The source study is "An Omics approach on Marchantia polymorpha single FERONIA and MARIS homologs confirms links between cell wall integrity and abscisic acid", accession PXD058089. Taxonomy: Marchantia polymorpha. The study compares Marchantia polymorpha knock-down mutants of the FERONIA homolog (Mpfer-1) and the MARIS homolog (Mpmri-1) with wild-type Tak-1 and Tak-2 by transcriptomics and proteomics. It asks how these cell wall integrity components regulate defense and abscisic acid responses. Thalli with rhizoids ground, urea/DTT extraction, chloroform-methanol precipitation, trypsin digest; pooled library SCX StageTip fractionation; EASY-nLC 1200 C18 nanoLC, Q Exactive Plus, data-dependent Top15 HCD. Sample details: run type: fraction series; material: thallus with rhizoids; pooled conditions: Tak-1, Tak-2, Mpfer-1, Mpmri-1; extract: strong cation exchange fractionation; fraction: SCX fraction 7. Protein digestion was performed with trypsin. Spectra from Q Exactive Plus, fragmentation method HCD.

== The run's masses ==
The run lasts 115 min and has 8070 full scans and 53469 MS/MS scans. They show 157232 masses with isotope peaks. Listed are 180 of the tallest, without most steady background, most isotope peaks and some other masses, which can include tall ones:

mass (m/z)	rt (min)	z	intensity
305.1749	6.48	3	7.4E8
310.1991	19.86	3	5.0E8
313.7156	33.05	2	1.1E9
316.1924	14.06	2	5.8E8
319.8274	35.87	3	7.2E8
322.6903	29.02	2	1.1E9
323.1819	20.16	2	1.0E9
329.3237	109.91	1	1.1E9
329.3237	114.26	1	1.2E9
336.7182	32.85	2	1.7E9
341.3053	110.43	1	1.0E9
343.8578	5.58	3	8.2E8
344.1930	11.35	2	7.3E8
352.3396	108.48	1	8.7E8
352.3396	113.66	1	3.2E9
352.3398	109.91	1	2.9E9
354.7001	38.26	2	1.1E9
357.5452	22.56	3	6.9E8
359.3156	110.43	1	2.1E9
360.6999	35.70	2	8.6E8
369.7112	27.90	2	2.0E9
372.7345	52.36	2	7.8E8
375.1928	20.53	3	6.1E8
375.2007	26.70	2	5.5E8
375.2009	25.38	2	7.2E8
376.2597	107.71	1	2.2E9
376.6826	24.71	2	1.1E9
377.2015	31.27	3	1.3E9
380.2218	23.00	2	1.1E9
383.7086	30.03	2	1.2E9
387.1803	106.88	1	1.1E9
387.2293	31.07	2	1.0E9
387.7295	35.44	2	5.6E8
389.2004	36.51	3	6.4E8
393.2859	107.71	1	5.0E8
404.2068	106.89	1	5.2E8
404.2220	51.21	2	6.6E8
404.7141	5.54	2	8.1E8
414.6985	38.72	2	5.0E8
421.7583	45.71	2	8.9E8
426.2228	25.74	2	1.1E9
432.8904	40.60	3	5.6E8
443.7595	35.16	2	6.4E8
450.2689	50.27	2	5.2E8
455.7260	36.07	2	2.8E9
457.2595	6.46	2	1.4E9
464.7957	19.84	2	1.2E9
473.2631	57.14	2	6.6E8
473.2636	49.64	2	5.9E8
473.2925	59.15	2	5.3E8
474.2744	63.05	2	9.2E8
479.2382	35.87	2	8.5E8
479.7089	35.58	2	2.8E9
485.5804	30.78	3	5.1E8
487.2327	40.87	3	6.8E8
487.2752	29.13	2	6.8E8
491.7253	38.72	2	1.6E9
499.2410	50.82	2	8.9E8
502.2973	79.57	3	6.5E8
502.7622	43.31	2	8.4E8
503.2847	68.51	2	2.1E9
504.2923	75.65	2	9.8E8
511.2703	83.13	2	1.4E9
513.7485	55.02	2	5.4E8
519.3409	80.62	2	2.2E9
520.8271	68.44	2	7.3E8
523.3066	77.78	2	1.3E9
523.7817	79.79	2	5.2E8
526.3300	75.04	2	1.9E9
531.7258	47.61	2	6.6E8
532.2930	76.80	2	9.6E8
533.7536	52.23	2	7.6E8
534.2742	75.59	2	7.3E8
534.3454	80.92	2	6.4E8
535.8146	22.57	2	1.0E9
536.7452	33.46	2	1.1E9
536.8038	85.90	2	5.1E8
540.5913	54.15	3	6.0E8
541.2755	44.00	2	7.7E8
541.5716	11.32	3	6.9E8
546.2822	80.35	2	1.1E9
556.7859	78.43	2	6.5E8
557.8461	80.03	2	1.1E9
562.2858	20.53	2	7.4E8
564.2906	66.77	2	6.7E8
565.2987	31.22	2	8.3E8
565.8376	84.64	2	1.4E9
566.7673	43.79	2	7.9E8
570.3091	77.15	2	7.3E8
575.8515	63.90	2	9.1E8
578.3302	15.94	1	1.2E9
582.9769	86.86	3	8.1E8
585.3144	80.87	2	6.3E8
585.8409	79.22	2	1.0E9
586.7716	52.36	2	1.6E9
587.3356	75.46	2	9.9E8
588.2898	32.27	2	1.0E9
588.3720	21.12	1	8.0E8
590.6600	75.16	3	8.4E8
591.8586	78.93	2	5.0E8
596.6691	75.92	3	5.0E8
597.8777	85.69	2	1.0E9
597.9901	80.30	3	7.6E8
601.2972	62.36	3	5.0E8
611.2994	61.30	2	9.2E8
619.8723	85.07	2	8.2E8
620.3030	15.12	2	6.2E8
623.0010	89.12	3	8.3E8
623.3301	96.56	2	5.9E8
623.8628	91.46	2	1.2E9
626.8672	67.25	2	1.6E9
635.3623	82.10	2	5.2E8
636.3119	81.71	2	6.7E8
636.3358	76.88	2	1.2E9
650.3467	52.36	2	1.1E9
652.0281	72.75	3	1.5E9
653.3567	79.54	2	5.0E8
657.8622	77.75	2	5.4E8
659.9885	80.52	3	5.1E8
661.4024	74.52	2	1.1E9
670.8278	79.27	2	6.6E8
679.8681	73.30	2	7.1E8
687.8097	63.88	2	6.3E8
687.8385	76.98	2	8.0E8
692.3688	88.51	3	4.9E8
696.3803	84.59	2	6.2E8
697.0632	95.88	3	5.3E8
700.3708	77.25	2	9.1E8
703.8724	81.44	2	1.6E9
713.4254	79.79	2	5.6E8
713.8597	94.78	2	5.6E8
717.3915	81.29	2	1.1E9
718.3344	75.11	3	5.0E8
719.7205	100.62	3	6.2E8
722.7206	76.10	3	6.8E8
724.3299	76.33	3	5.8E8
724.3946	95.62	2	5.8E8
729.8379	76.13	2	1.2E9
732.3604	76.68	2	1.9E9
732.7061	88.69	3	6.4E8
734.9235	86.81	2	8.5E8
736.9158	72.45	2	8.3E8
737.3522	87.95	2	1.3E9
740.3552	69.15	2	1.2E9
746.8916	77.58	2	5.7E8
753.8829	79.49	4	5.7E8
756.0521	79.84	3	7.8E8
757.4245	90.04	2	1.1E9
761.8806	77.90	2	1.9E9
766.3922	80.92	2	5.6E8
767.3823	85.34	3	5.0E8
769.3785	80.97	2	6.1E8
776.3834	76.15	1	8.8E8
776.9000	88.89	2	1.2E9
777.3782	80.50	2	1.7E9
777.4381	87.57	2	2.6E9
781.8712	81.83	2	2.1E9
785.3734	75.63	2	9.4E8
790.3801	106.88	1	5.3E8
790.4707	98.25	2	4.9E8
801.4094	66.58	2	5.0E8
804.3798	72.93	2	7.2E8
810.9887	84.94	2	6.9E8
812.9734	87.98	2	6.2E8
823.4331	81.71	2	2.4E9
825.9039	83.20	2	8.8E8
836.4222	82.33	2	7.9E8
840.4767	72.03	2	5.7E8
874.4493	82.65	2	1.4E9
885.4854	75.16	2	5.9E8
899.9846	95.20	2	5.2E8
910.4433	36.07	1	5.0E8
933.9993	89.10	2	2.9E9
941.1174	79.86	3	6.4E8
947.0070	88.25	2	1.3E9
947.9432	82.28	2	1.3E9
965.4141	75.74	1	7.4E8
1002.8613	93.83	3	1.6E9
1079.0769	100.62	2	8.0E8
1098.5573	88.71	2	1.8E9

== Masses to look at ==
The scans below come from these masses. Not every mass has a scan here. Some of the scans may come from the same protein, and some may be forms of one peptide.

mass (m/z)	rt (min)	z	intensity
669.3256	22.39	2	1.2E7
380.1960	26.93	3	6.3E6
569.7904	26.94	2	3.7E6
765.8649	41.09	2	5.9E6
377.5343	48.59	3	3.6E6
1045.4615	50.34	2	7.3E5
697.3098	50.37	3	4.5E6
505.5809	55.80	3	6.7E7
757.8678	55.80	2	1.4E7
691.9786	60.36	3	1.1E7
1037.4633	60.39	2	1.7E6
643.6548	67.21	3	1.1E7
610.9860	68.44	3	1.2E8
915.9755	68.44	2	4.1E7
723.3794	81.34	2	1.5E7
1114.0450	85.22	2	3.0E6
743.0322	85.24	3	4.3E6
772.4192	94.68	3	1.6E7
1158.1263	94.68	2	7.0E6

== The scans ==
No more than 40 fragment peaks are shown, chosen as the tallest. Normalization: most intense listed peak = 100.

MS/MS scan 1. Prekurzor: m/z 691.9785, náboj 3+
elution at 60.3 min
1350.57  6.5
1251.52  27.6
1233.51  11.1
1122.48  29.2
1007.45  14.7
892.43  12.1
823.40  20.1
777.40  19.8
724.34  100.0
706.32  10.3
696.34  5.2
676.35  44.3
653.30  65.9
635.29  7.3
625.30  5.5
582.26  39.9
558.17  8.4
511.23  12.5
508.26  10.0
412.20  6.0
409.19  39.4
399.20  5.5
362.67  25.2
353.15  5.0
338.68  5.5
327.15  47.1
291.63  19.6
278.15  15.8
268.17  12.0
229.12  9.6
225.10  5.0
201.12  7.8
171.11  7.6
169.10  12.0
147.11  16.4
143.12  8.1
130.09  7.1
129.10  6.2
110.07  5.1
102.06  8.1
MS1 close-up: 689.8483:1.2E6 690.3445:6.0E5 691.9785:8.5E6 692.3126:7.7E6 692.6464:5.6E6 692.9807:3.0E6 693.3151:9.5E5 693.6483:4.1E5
Identified fragments: immonium E (102.06); immonium H (110.07); y1-H2O (129.10); y1-NH3 (130.09); int. AV-CO (143.12); y1 (147.11); int. PA (169.10); int. AV (171.11); int. VE-CO (201.12); b2 (225.10); int. VE (229.12); int. PAV (268.17); y2 (278.15); b7++ (291.63); b8++ (327.15); y6++ (338.68); b4 (353.15); b9++ (362.67); int. PAVM (399.20); y3 (409.19); b10++ (412.20); y4 (508.26); b6 (511.23); b7 (582.26); a8 (625.30); b8-H2O (635.29); b8 (653.30); y6 (676.35); a9 (696.34); b9-H2O (706.32); b9 (724.34); y7 (777.40); b10 (823.40); y8 (892.43); y9 (1007.45); y10 (1122.48); y11-H2O (1233.51); y11 (1251.52)
Hits:
#1 HSGASAAAAVEDDDTPAVMMK: very high, 99%
Protein: cysteine desulfurase (AXG93_107s1240, A0A176WJF5)

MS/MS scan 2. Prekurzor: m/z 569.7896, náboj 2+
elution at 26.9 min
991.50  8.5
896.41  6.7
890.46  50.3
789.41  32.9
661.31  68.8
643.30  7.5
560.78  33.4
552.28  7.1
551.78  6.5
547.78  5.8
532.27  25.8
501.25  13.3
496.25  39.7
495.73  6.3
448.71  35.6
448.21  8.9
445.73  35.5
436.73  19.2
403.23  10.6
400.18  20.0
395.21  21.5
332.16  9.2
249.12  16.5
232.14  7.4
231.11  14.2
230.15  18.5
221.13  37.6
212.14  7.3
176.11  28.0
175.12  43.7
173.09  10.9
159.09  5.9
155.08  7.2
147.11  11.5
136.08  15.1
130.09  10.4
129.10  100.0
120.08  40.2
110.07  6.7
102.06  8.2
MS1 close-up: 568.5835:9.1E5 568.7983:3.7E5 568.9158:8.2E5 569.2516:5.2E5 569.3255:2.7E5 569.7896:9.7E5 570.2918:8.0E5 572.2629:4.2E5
Identified fragments: immonium E (102.06); immonium F (120.08); y1 (175.12); int. TK-H2O (212.14); a2 (221.13); int. TK (230.15); b2-H2O (231.11); b2 (249.12); b3-H2O (332.16); y6++ (395.21); y3 (403.23); y7-H2O++ (436.73); y7++ (445.73); y8++ (496.25); y4 (532.27); parent-H2O++ (560.78); y5-H2O (643.30); y5 (661.31); y6 (789.41); y7 (890.46); y8 (991.50)
Hits:
#1 FTTKEEIDR: very high, 99%
Protein: cysteine desulfurase (AXG93_107s1240, A0A176WJF5)

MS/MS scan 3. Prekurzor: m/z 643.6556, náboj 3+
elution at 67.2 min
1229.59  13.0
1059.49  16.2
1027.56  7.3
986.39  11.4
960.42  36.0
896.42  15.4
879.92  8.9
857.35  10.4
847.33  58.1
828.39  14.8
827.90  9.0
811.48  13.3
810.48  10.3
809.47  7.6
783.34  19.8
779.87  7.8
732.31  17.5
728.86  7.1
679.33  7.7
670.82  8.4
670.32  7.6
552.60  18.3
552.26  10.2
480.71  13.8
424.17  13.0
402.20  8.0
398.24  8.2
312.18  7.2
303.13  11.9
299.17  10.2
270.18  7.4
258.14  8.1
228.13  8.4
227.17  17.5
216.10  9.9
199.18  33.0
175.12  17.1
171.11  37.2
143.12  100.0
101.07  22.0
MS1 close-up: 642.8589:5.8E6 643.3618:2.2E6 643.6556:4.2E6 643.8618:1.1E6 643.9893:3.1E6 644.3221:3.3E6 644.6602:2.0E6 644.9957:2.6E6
Identified fragments: immonium Q (101.07); a2 (143.12); b2 (171.11); y1 (175.12); int. SQ (216.10); int. QV (228.13); b3 (258.14); int. GLV (270.18); int. QGL (299.17); int. SSQ (303.13); y2 (312.18); int. VQGL (398.24); int. SSQV (402.20); y7++ (424.17); y8++ (480.71); y12-H2O++ (670.32); y12-NH3++ (670.82); y12++ (679.33); y13++ (728.86); y6 (732.31); y7-CH4SO (783.34); y15-NH3++ (827.90); y15-NH3++ M+1 (828.39); y7 (847.33); y16++ (879.92); y8-CH4SO (896.42); y8 (960.42); y9 (1059.49); y11 (1229.59)
Hits:
#1 GISSQVQGLVIN[+0.9840]GSM[+15.9949]EHR: very high, 99%
Protein: cysteine desulfurase (AXG93_107s1240, A0A176WJF5)

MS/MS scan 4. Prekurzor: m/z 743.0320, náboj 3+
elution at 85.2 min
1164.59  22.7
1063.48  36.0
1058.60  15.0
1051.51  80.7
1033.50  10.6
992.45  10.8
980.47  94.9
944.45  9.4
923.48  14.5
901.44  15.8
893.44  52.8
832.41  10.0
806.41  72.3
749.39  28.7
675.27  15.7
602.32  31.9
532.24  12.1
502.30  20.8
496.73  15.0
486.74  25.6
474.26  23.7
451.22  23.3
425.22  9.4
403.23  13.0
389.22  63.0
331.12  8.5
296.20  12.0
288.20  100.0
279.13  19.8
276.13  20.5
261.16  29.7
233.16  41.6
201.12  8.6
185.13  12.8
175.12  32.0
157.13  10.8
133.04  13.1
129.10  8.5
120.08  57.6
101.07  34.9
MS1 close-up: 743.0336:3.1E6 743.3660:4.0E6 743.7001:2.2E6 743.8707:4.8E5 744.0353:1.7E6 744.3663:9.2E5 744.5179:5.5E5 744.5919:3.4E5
Identified fragments: immonium Q (101.07); immonium F (120.08); immonium C(cam) (133.04); int. AL-CO (157.13); y1 (175.12); int. AL (185.13); int. IS (201.12); a2 (233.16); b2 (261.16); int. FQ (276.13); y2 (288.20); int. SDQ (331.12); b3 (389.22); y3 (403.23); y4 (474.26); b4 (502.30); y5 (602.32); y6 (749.39); y7 (806.41); b7 (832.41); y8 (893.44); y9 (980.47); b8 (992.45); y10-H2O (1033.50); y10 (1051.51); b9 (1063.48); y11 (1164.59)
Hits:
#1 IFQISDQC[+57.0215]ALASSGFQADIR: very high, 99%
Protein: Proteasome subunit beta (AXG93_154s1130, A0A176VI70)

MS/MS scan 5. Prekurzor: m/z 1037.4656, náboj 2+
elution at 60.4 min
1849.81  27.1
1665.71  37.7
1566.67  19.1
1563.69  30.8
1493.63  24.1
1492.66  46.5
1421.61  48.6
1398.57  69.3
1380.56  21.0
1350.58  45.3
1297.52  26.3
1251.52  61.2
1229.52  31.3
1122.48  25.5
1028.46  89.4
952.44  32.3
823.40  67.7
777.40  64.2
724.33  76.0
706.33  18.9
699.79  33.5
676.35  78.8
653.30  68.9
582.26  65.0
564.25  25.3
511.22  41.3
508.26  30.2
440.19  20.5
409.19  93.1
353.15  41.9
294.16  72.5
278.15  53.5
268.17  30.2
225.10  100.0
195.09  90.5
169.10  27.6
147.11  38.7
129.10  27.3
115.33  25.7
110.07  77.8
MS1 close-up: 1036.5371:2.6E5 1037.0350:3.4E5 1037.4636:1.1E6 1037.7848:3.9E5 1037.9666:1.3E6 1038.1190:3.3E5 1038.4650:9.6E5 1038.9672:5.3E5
The same neutral mass as scan 1, at another charge and at about the same time. Recurring here: that scan's y1, y2, y3, y4, y6, y7, y10 and y11.
Identified fragments: immonium H (110.07); y1-H2O (129.10); y1 (147.11); int. PA (169.10); b2 (225.10); int. PAV (268.17); y2 (278.15); b4 (353.15); y3 (409.19); b5 (440.19); y4 (508.26); b6 (511.22); b7-H2O (564.25); b7 (582.26); b8 (653.30); y6 (676.35); b15++ (699.79); b9-H2O (706.33); b9 (724.33); y7 (777.40); b10 (823.40); b11 (952.44); parent-H2O++ (1028.46); y10 (1122.48); y11 (1251.52); b14 (1297.52); y12 (1350.58); b15-H2O (1380.56); b15 (1398.57); y13 (1421.61); y14 (1492.66); y15 (1563.69); b17 (1566.67); b18 (1665.71); y19 (1849.81)
Hits:
#1 HSGASAAAAVEDDDTPAVMMK: very high, 99%
Protein: cysteine desulfurase (AXG93_107s1240, A0A176WJF5)

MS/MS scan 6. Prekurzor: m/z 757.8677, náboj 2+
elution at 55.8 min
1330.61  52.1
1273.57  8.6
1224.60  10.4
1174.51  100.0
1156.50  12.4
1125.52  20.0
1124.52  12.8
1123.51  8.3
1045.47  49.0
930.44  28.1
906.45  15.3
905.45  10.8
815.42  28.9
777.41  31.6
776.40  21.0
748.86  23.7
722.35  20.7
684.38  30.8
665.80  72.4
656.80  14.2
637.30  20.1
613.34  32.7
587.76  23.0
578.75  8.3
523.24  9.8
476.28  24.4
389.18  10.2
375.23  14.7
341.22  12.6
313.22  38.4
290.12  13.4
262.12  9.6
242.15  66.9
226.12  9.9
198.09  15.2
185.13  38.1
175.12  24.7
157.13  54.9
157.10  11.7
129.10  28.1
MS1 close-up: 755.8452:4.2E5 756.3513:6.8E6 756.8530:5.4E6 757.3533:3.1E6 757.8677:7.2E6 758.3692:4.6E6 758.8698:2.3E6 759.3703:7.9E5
Identified fragments: int. GV-CO (129.10); int. GV (157.10); a2 (157.13); y1 (175.12); b2 (185.13); b3 (242.15); a4 (313.22); b4 (341.22); y3 (375.23); y4 (476.28); y9++ (523.24); y10-H2O++ (578.75); y10++ (587.76); y5 (613.34); y11++ (637.30); y12-H2O++ (656.80); y12++ (665.80); y6 (684.38); y13++ (722.35); parent-H2O++ (748.86); y7 (815.42); y8 (930.44); y9 (1045.47); y10-H2O (1156.50); y10 (1174.51); y11 (1273.57); y12 (1330.61)
Hits:
#1 ALGVEDDMAHTSIR: very high, 99%
Protein: cysteine desulfurase (AXG93_107s1240, A0A176WJF5)

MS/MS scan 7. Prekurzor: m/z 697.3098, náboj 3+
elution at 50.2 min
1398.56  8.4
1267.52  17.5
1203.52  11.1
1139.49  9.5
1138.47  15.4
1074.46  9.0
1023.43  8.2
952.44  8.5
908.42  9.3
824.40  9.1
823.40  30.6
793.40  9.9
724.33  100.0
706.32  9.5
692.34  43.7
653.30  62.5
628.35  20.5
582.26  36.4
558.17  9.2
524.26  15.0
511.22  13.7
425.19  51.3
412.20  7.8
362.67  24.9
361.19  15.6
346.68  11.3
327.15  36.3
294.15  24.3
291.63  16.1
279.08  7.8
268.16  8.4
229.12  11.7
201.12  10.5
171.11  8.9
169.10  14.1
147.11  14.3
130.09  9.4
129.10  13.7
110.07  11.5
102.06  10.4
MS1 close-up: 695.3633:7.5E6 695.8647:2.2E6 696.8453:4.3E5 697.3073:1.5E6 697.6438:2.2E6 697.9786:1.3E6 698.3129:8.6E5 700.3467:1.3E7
Against scan 5, this peptide measures about 15.99 Da heavier. Shared peaks include scan 5's b6, b7, b8, b9, b10, b11 and y1. Shifted by that mass: scan 5's y2 to 294.15, y3 to 425.19, y4 to 524.26, y6 to 692.34, y7 to 793.40.
Identified fragments: immonium E (102.06); immonium H (110.07); y1-H2O (129.10); y1-NH3 (130.09); y1 (147.11); int. PA (169.10); int. AV (171.11); int. VE-CO (201.12); int. VE (229.12); int. PAV (268.16); int. MM[+15.9949] (279.08); b7++ (291.63); y2 (294.15); b8++ (327.15); y6++ (346.68); y3-CH4SO (361.19); b9++ (362.67); b10++ (412.20); y3 (425.19); b6 (511.22); y4 (524.26); b7 (582.26); y6-CH4SO (628.35); b8 (653.30); y6 (692.34); b9-H2O (706.32); b9 (724.33); y7 (793.40); b10 (823.40); y8 (908.42); b11 (952.44); y9 (1023.43); y10 (1138.47); y11-CH4SO (1203.52); y11 (1267.52)
Hits:
#1 HSGASAAAAVEDDDTPAVMM[+15.9949]K: high, 95%
Protein: cysteine desulfurase (AXG93_107s1240, A0A176WJF5)

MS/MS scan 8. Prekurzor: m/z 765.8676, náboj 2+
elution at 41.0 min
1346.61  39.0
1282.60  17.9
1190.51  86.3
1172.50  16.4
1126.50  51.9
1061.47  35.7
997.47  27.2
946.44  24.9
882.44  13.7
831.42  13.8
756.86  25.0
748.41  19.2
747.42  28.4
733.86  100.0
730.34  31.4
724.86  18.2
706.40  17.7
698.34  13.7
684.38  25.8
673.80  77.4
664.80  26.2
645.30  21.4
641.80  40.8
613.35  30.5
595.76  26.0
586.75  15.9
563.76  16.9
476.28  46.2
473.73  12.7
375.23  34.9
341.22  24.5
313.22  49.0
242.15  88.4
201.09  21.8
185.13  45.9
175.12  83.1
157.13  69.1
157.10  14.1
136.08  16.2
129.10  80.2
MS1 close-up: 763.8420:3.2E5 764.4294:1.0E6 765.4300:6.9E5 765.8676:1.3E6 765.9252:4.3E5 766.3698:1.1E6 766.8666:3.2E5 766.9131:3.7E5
Relative to scan 6, the neutral mass is about 16.00 Da heavier. Recurring here: scan 6's b2, b3, b4, y1, y3, y4, y5 and y6. Moved by the same mass, divided by the ion's charge: scan 6's y7 to 831.42, y8 to 946.44, y9 to 1061.47, y10 to 1190.51, y10++ to 595.76.
Identified fragments: int. GV-CO (129.10); int. GV (157.10); a2 (157.13); y1 (175.12); b2 (185.13); b3 (242.15); a4 (313.22); b4 (341.22); y3 (375.23); y8++ (473.73); y4 (476.28); y10-CH4SO++ (563.76); y10-H2O++ (586.75); y10++ (595.76); y5 (613.35); y12-CH4SO++ (641.80); y11++ (645.30); y12-H2O++ (664.80); y12++ (673.80); y6 (684.38); y13-CH4SO++ (698.34); y13++ (730.34); parent-CH4SO++ (733.86); parent-H2O++ (756.86); y7 (831.42); y8-CH4SO (882.44); y8 (946.44); y9-CH4SO (997.47); y9 (1061.47); y10-CH4SO (1126.50); y10-H2O (1172.50); y10 (1190.51); y12-CH4SO (1282.60); y12 (1346.61)
Hits:
#1 ALGVEDDM[+15.9949]AHTSIR: very high, 99%
Protein: cysteine desulfurase (AXG93_107s1240, A0A176WJF5)

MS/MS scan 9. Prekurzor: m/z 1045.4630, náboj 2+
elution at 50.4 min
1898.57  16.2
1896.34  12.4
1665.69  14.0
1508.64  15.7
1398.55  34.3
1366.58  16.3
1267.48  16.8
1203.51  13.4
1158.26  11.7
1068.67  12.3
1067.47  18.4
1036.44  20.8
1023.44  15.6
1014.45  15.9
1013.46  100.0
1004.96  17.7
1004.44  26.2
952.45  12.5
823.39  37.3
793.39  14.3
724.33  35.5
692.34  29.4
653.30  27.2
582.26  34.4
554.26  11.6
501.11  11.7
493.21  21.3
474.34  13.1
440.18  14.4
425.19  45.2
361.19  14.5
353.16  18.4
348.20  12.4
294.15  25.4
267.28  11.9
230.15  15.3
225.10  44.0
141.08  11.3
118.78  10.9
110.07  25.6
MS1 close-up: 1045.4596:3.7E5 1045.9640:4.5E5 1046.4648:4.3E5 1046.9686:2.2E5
Same neutral mass as scan 7, in a different charge state and at about the same time. The peaks in common include that scan's b9, b10, b11, y2, y3, y6, y7 and y9.
Identified fragments: immonium H (110.07); b2 (225.10); y2-CH4SO (230.15); y2 (294.15); b4 (353.16); y3-CH4SO (361.19); y3 (425.19); b5 (440.18); b6-H2O (493.21); b7 (582.26); b8 (653.30); y6 (692.34); b9 (724.33); y7 (793.39); b10 (823.39); b11 (952.45); parent-CH4SO++ (1013.46); y9 (1023.44); parent-H2O++ (1036.44); b12 (1067.47); y11-CH4SO (1203.51); y12 (1366.58); b15 (1398.55); y14 (1508.64)
Hits:
#1 HSGASAAAAVEDDDTPAVMM[+15.9949]K: high, 95%
#2 HSGASAAAAVEDDDTPAVM[+15.9949]MK: very low, 5%
The site of the modification is ambiguous.
Protein: cysteine desulfurase (AXG93_107s1240, A0A176WJF5)

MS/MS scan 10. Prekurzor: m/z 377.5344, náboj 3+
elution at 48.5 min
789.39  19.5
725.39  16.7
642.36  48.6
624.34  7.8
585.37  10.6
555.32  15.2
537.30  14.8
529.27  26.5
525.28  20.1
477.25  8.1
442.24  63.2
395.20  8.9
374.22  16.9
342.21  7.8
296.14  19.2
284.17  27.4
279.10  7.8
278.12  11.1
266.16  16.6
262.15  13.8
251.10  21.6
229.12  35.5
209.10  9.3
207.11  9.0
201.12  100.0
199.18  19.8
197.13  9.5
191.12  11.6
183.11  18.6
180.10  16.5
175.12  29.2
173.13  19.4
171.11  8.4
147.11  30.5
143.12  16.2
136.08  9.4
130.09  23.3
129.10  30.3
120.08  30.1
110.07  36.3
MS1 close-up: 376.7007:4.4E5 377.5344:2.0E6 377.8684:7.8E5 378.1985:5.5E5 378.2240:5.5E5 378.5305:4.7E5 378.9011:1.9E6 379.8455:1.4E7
Identified fragments: immonium H (110.07); y1-H2O (129.10); y1-NH3 (130.09); y1 (147.11); a2 (201.12); int. AH (209.10); b2 (229.12); y2-H2O (266.16); int. SAH-H2O (278.12); y2 (284.17); int. SAH (296.14); b3 (342.21); y7++ (395.20); y4 (442.24); y5 (555.32); y6-H2O (624.34); y6 (642.36); y7-CH4SO (725.39); y7 (789.39)
Hits:
#1 IDLM[+15.9949]SISAHK: very high, 99%
Protein: cysteine desulfurase (AXG93_107s1240, A0A176WJF5)

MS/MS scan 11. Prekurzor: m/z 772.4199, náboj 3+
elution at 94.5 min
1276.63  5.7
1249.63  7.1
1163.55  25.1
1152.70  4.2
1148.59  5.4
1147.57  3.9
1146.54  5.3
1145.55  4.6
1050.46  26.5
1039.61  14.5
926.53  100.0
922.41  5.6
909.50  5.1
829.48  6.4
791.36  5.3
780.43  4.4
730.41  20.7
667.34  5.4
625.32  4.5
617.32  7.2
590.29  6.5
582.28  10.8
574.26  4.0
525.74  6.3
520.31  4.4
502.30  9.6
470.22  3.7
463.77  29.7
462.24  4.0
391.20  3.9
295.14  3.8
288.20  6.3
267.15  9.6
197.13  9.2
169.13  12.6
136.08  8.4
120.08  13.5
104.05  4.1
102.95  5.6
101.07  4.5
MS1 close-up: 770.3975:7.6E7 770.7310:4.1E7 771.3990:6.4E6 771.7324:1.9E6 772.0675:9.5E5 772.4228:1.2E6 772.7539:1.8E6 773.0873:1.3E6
Identified fragments: immonium Q (101.07); immonium M (104.05); immonium Y (136.08); int. PV-CO (169.13); int. PV (197.13); b4 (391.20); b5 (462.24); y8++ (463.77); y4 (502.30); y9++ (520.31); b6 (590.29); y5 (617.32); int. PVLDNQ (667.34); y6 (730.41); b9 (791.36); y7 (829.48); y8-NH3 (909.50); b10 (922.41); y8 (926.53); y9 (1039.61); b11 (1050.46); b12-H2O (1145.55); y10 (1152.70); b12 (1163.55); b13 (1276.63)
Hits:
#1 VGYAAQGSGMQLIIPVLDNQLK: very high, 99%
Protein: Proteasome subunit beta (AXG93_154s1130, A0A176VI70)

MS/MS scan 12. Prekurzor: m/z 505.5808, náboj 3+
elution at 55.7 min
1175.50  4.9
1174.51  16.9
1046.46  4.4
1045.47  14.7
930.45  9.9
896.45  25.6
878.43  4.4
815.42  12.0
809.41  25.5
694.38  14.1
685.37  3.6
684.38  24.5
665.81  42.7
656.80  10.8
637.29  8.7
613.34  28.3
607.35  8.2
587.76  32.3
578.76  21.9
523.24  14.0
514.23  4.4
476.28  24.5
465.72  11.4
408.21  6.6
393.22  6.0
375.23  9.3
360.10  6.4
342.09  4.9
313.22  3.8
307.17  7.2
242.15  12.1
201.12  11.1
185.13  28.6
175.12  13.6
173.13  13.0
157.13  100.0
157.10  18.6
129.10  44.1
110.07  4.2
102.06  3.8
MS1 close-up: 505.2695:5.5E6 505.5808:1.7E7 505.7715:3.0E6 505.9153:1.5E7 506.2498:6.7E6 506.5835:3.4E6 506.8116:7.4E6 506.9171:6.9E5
The same neutral mass as scan 6, at another charge and at about the same time. The peaks in common include that scan's y7, y8, y9, y9++, y10, y10++, y11++ and y12++.
Identified fragments: immonium E (102.06); immonium H (110.07); int. GV-CO (129.10); int. GV (157.10); a2 (157.13); y1 (175.12); b2 (185.13); b3 (242.15); y5++ (307.17); int. EDD-H2O (342.09); int. EDD (360.10); y3 (375.23); y7++ (408.21); y8++ (465.72); y4 (476.28); y9-H2O++ (514.23); y9++ (523.24); y10-H2O++ (578.76); y10++ (587.76); y5 (613.34); y11++ (637.29); y12-H2O++ (656.80); y12++ (665.81); y6 (684.38); y7 (815.42); y8 (930.45); y9 (1045.47); y10 (1174.51)
Hits:
#1 ALGVEDDMAHTSIR: very high, 99%
Protein: cysteine desulfurase (AXG93_107s1240, A0A176WJF5)
Another precursor seems to contribute: LSDSTIFAR/2 at m/z 505.27, with b2 (201.12); y3 (393.22); y5 (607.35); y6 (694.38); y7 (809.41); y8 (896.45)

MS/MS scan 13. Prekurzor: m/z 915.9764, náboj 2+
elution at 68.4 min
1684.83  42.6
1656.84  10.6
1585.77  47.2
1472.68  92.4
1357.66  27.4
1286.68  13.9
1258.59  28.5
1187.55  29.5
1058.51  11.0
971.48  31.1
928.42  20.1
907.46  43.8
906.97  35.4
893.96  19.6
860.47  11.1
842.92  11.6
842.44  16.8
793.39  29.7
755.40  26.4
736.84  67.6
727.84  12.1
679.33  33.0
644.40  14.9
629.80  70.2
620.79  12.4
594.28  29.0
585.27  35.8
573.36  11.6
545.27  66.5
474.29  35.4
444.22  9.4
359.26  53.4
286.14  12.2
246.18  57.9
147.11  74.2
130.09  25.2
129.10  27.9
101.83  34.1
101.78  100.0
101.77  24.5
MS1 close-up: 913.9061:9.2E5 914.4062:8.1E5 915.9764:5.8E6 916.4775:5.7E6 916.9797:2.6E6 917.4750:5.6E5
Identified fragments: y1-H2O (129.10); y1-NH3 (130.09); y1 (147.11); y2 (246.18); int. AVD (286.14); y3 (359.26); b4 (444.22); y4 (474.29); b5 (545.27); y5 (573.36); b11-H2O++ (585.27); b11++ (594.28); b12-H2O++ (620.79); b12++ (629.80); y6 (644.40); b13++ (679.33); b14-H2O++ (727.84); b14++ (736.84); b7 (755.40); b15++ (793.39); b8 (842.44); b16++ (842.92); y8 (860.47); parent-H2O++ (906.97); parent-NH3++ (907.46); b9 (971.48); b10 (1058.51); b11 (1187.55); b12 (1258.59); y12 (1286.68); b13 (1357.66); b14 (1472.68); b15 (1585.77); y16-H2O (1656.84); b16 (1684.83)
Hits:
#1 RESATPLSESEAVDLVK: very high, 99%
Protein: Proteasome subunit beta (AXG93_154s1130, A0A176VI70)

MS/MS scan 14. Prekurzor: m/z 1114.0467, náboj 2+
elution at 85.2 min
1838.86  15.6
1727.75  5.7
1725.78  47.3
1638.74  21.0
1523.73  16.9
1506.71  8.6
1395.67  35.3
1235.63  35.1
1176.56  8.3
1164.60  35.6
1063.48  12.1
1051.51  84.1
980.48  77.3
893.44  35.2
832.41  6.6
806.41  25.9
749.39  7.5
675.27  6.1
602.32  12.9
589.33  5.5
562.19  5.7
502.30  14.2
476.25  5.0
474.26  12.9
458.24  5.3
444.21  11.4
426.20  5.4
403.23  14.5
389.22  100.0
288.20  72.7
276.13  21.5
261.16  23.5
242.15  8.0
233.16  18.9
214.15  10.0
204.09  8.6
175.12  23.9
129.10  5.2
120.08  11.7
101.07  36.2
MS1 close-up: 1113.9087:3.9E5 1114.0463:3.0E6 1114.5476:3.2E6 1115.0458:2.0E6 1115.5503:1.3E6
Same neutral mass as scan 4, at another charge and at about the same time. Shared peaks include that scan's y3, y5, y6, y7, y8, y9, y10 and y11.
Identified fragments: immonium Q (101.07); immonium F (120.08); y1 (175.12); int. QI-CO (214.15); a2 (233.16); int. QI (242.15); b2 (261.16); int. FQ (276.13); y2 (288.20); b3 (389.22); y3 (403.23); int. QISD (444.21); int. FQIS (476.25); b4 (502.30); b5 (589.33); y5 (602.32); y6 (749.39); y7 (806.41); b7 (832.41); y8 (893.44); y9 (980.48); y10 (1051.51); b9 (1063.48); y11 (1164.60); b10 (1176.56); y12 (1235.63); y13 (1395.67); y14 (1523.73); y15 (1638.74); y16 (1725.78); y17 (1838.86)
Hits:
#1 IFQISDQC[+57.0215]ALASSGFQADIR: very high, 99%
Protein: Proteasome subunit beta (AXG93_154s1130, A0A176VI70)

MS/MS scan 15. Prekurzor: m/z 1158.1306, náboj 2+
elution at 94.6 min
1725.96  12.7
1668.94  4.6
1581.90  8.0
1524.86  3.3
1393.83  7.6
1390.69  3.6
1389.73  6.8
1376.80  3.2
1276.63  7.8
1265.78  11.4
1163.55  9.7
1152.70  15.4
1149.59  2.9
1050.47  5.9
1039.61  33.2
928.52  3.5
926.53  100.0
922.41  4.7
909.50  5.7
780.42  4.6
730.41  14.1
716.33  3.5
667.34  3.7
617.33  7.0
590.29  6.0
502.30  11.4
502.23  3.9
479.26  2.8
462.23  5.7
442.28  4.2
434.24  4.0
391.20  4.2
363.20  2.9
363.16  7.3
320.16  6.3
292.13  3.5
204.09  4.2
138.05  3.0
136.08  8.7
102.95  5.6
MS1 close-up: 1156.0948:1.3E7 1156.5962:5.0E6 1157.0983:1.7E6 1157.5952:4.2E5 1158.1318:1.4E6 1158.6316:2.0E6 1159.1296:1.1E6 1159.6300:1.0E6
Same neutral mass as scan 11, in a different charge state and at about the same time. Shared peaks include scan 11's b12, b13, y4, y5, y6, y8, y9 and y10.
Identified fragments: immonium Y (136.08); int. GYA (292.13); b3 (320.16); int. GYAA (363.16); a4 (363.20); b4 (391.20); a5 (434.24); b5 (462.23); y4 (502.30); b6 (590.29); y5 (617.33); int. PVLDNQ (667.34); b8-H2O (716.33); y6 (730.41); y8-NH3 (909.50); b10 (922.41); y8 (926.53); y9 (1039.61); b11 (1050.47); y10 (1152.70); b12 (1163.55); y11 (1265.78); b13 (1276.63); y12-NH3 (1376.80); b14 (1389.73); y12 (1393.83); y14 (1581.90); y15 (1668.94); y16 (1725.96)
Hits:
#1 VGYAAQGSGMQLIIPVLDNQLK: very high, 99%
Protein: Proteasome subunit beta (AXG93_154s1130, A0A176VI70)

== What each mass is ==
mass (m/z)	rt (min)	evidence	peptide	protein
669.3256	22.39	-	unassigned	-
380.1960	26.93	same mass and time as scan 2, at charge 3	FTTKEEIDR	cysteine desulfurase (A0A176WJF5)
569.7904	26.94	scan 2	FTTKEEIDR	cysteine desulfurase (A0A176WJF5)
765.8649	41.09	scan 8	ALGVEDDM[+15.9949]AHTSIR	cysteine desulfurase (A0A176WJF5)
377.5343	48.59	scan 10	IDLM[+15.9949]SISAHK	cysteine desulfurase (A0A176WJF5)
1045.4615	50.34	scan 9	HSGASAAAAVEDDDTPAVMM[+15.9949]K (site uncertain)	cysteine desulfurase (A0A176WJF5)
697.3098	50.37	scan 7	HSGASAAAAVEDDDTPAVMM[+15.9949]K	cysteine desulfurase (A0A176WJF5)
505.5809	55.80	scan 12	ALGVEDDMAHTSIR	cysteine desulfurase (A0A176WJF5)
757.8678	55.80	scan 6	ALGVEDDMAHTSIR	cysteine desulfurase (A0A176WJF5)
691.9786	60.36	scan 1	HSGASAAAAVEDDDTPAVMMK	cysteine desulfurase (A0A176WJF5)
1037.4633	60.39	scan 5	HSGASAAAAVEDDDTPAVMMK	cysteine desulfurase (A0A176WJF5)
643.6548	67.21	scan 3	GISSQVQGLVIN[+0.9840]GSM[+15.9949]EHR	cysteine desulfurase (A0A176WJF5)
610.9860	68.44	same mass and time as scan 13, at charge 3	RESATPLSESEAVDLVK	Proteasome subunit beta (A0A176VI70)
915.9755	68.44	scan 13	RESATPLSESEAVDLVK	Proteasome subunit beta (A0A176VI70)
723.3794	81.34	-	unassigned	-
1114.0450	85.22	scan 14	IFQISDQC[+57.0215]ALASSGFQADIR	Proteasome subunit beta (A0A176VI70)
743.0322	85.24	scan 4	IFQISDQC[+57.0215]ALASSGFQADIR	Proteasome subunit beta (A0A176VI70)
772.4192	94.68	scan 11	VGYAAQGSGMQLIIPVLDNQLK	Proteasome subunit beta (A0A176VI70)
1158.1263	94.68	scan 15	VGYAAQGSGMQLIIPVLDNQLK	Proteasome subunit beta (A0A176VI70)

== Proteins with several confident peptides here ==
- Scans 1, 2, 3, 5, 6, 7, 8, 9, 10 and 12: 5 peptides of cysteine desulfurase (AXG93_107s1240, A0A176WJF5). These scans cover residues 48-68, 267-276, 350-367, 412-425 and 431-439 of its 641 residues.
- Scans 4, 11, 13, 14 and 15: 3 peptides of Proteasome subunit beta (AXG93_154s1130, A0A176VI70). These scans cover residues 65-84, 155-176 and 186-202 of its 239 residues.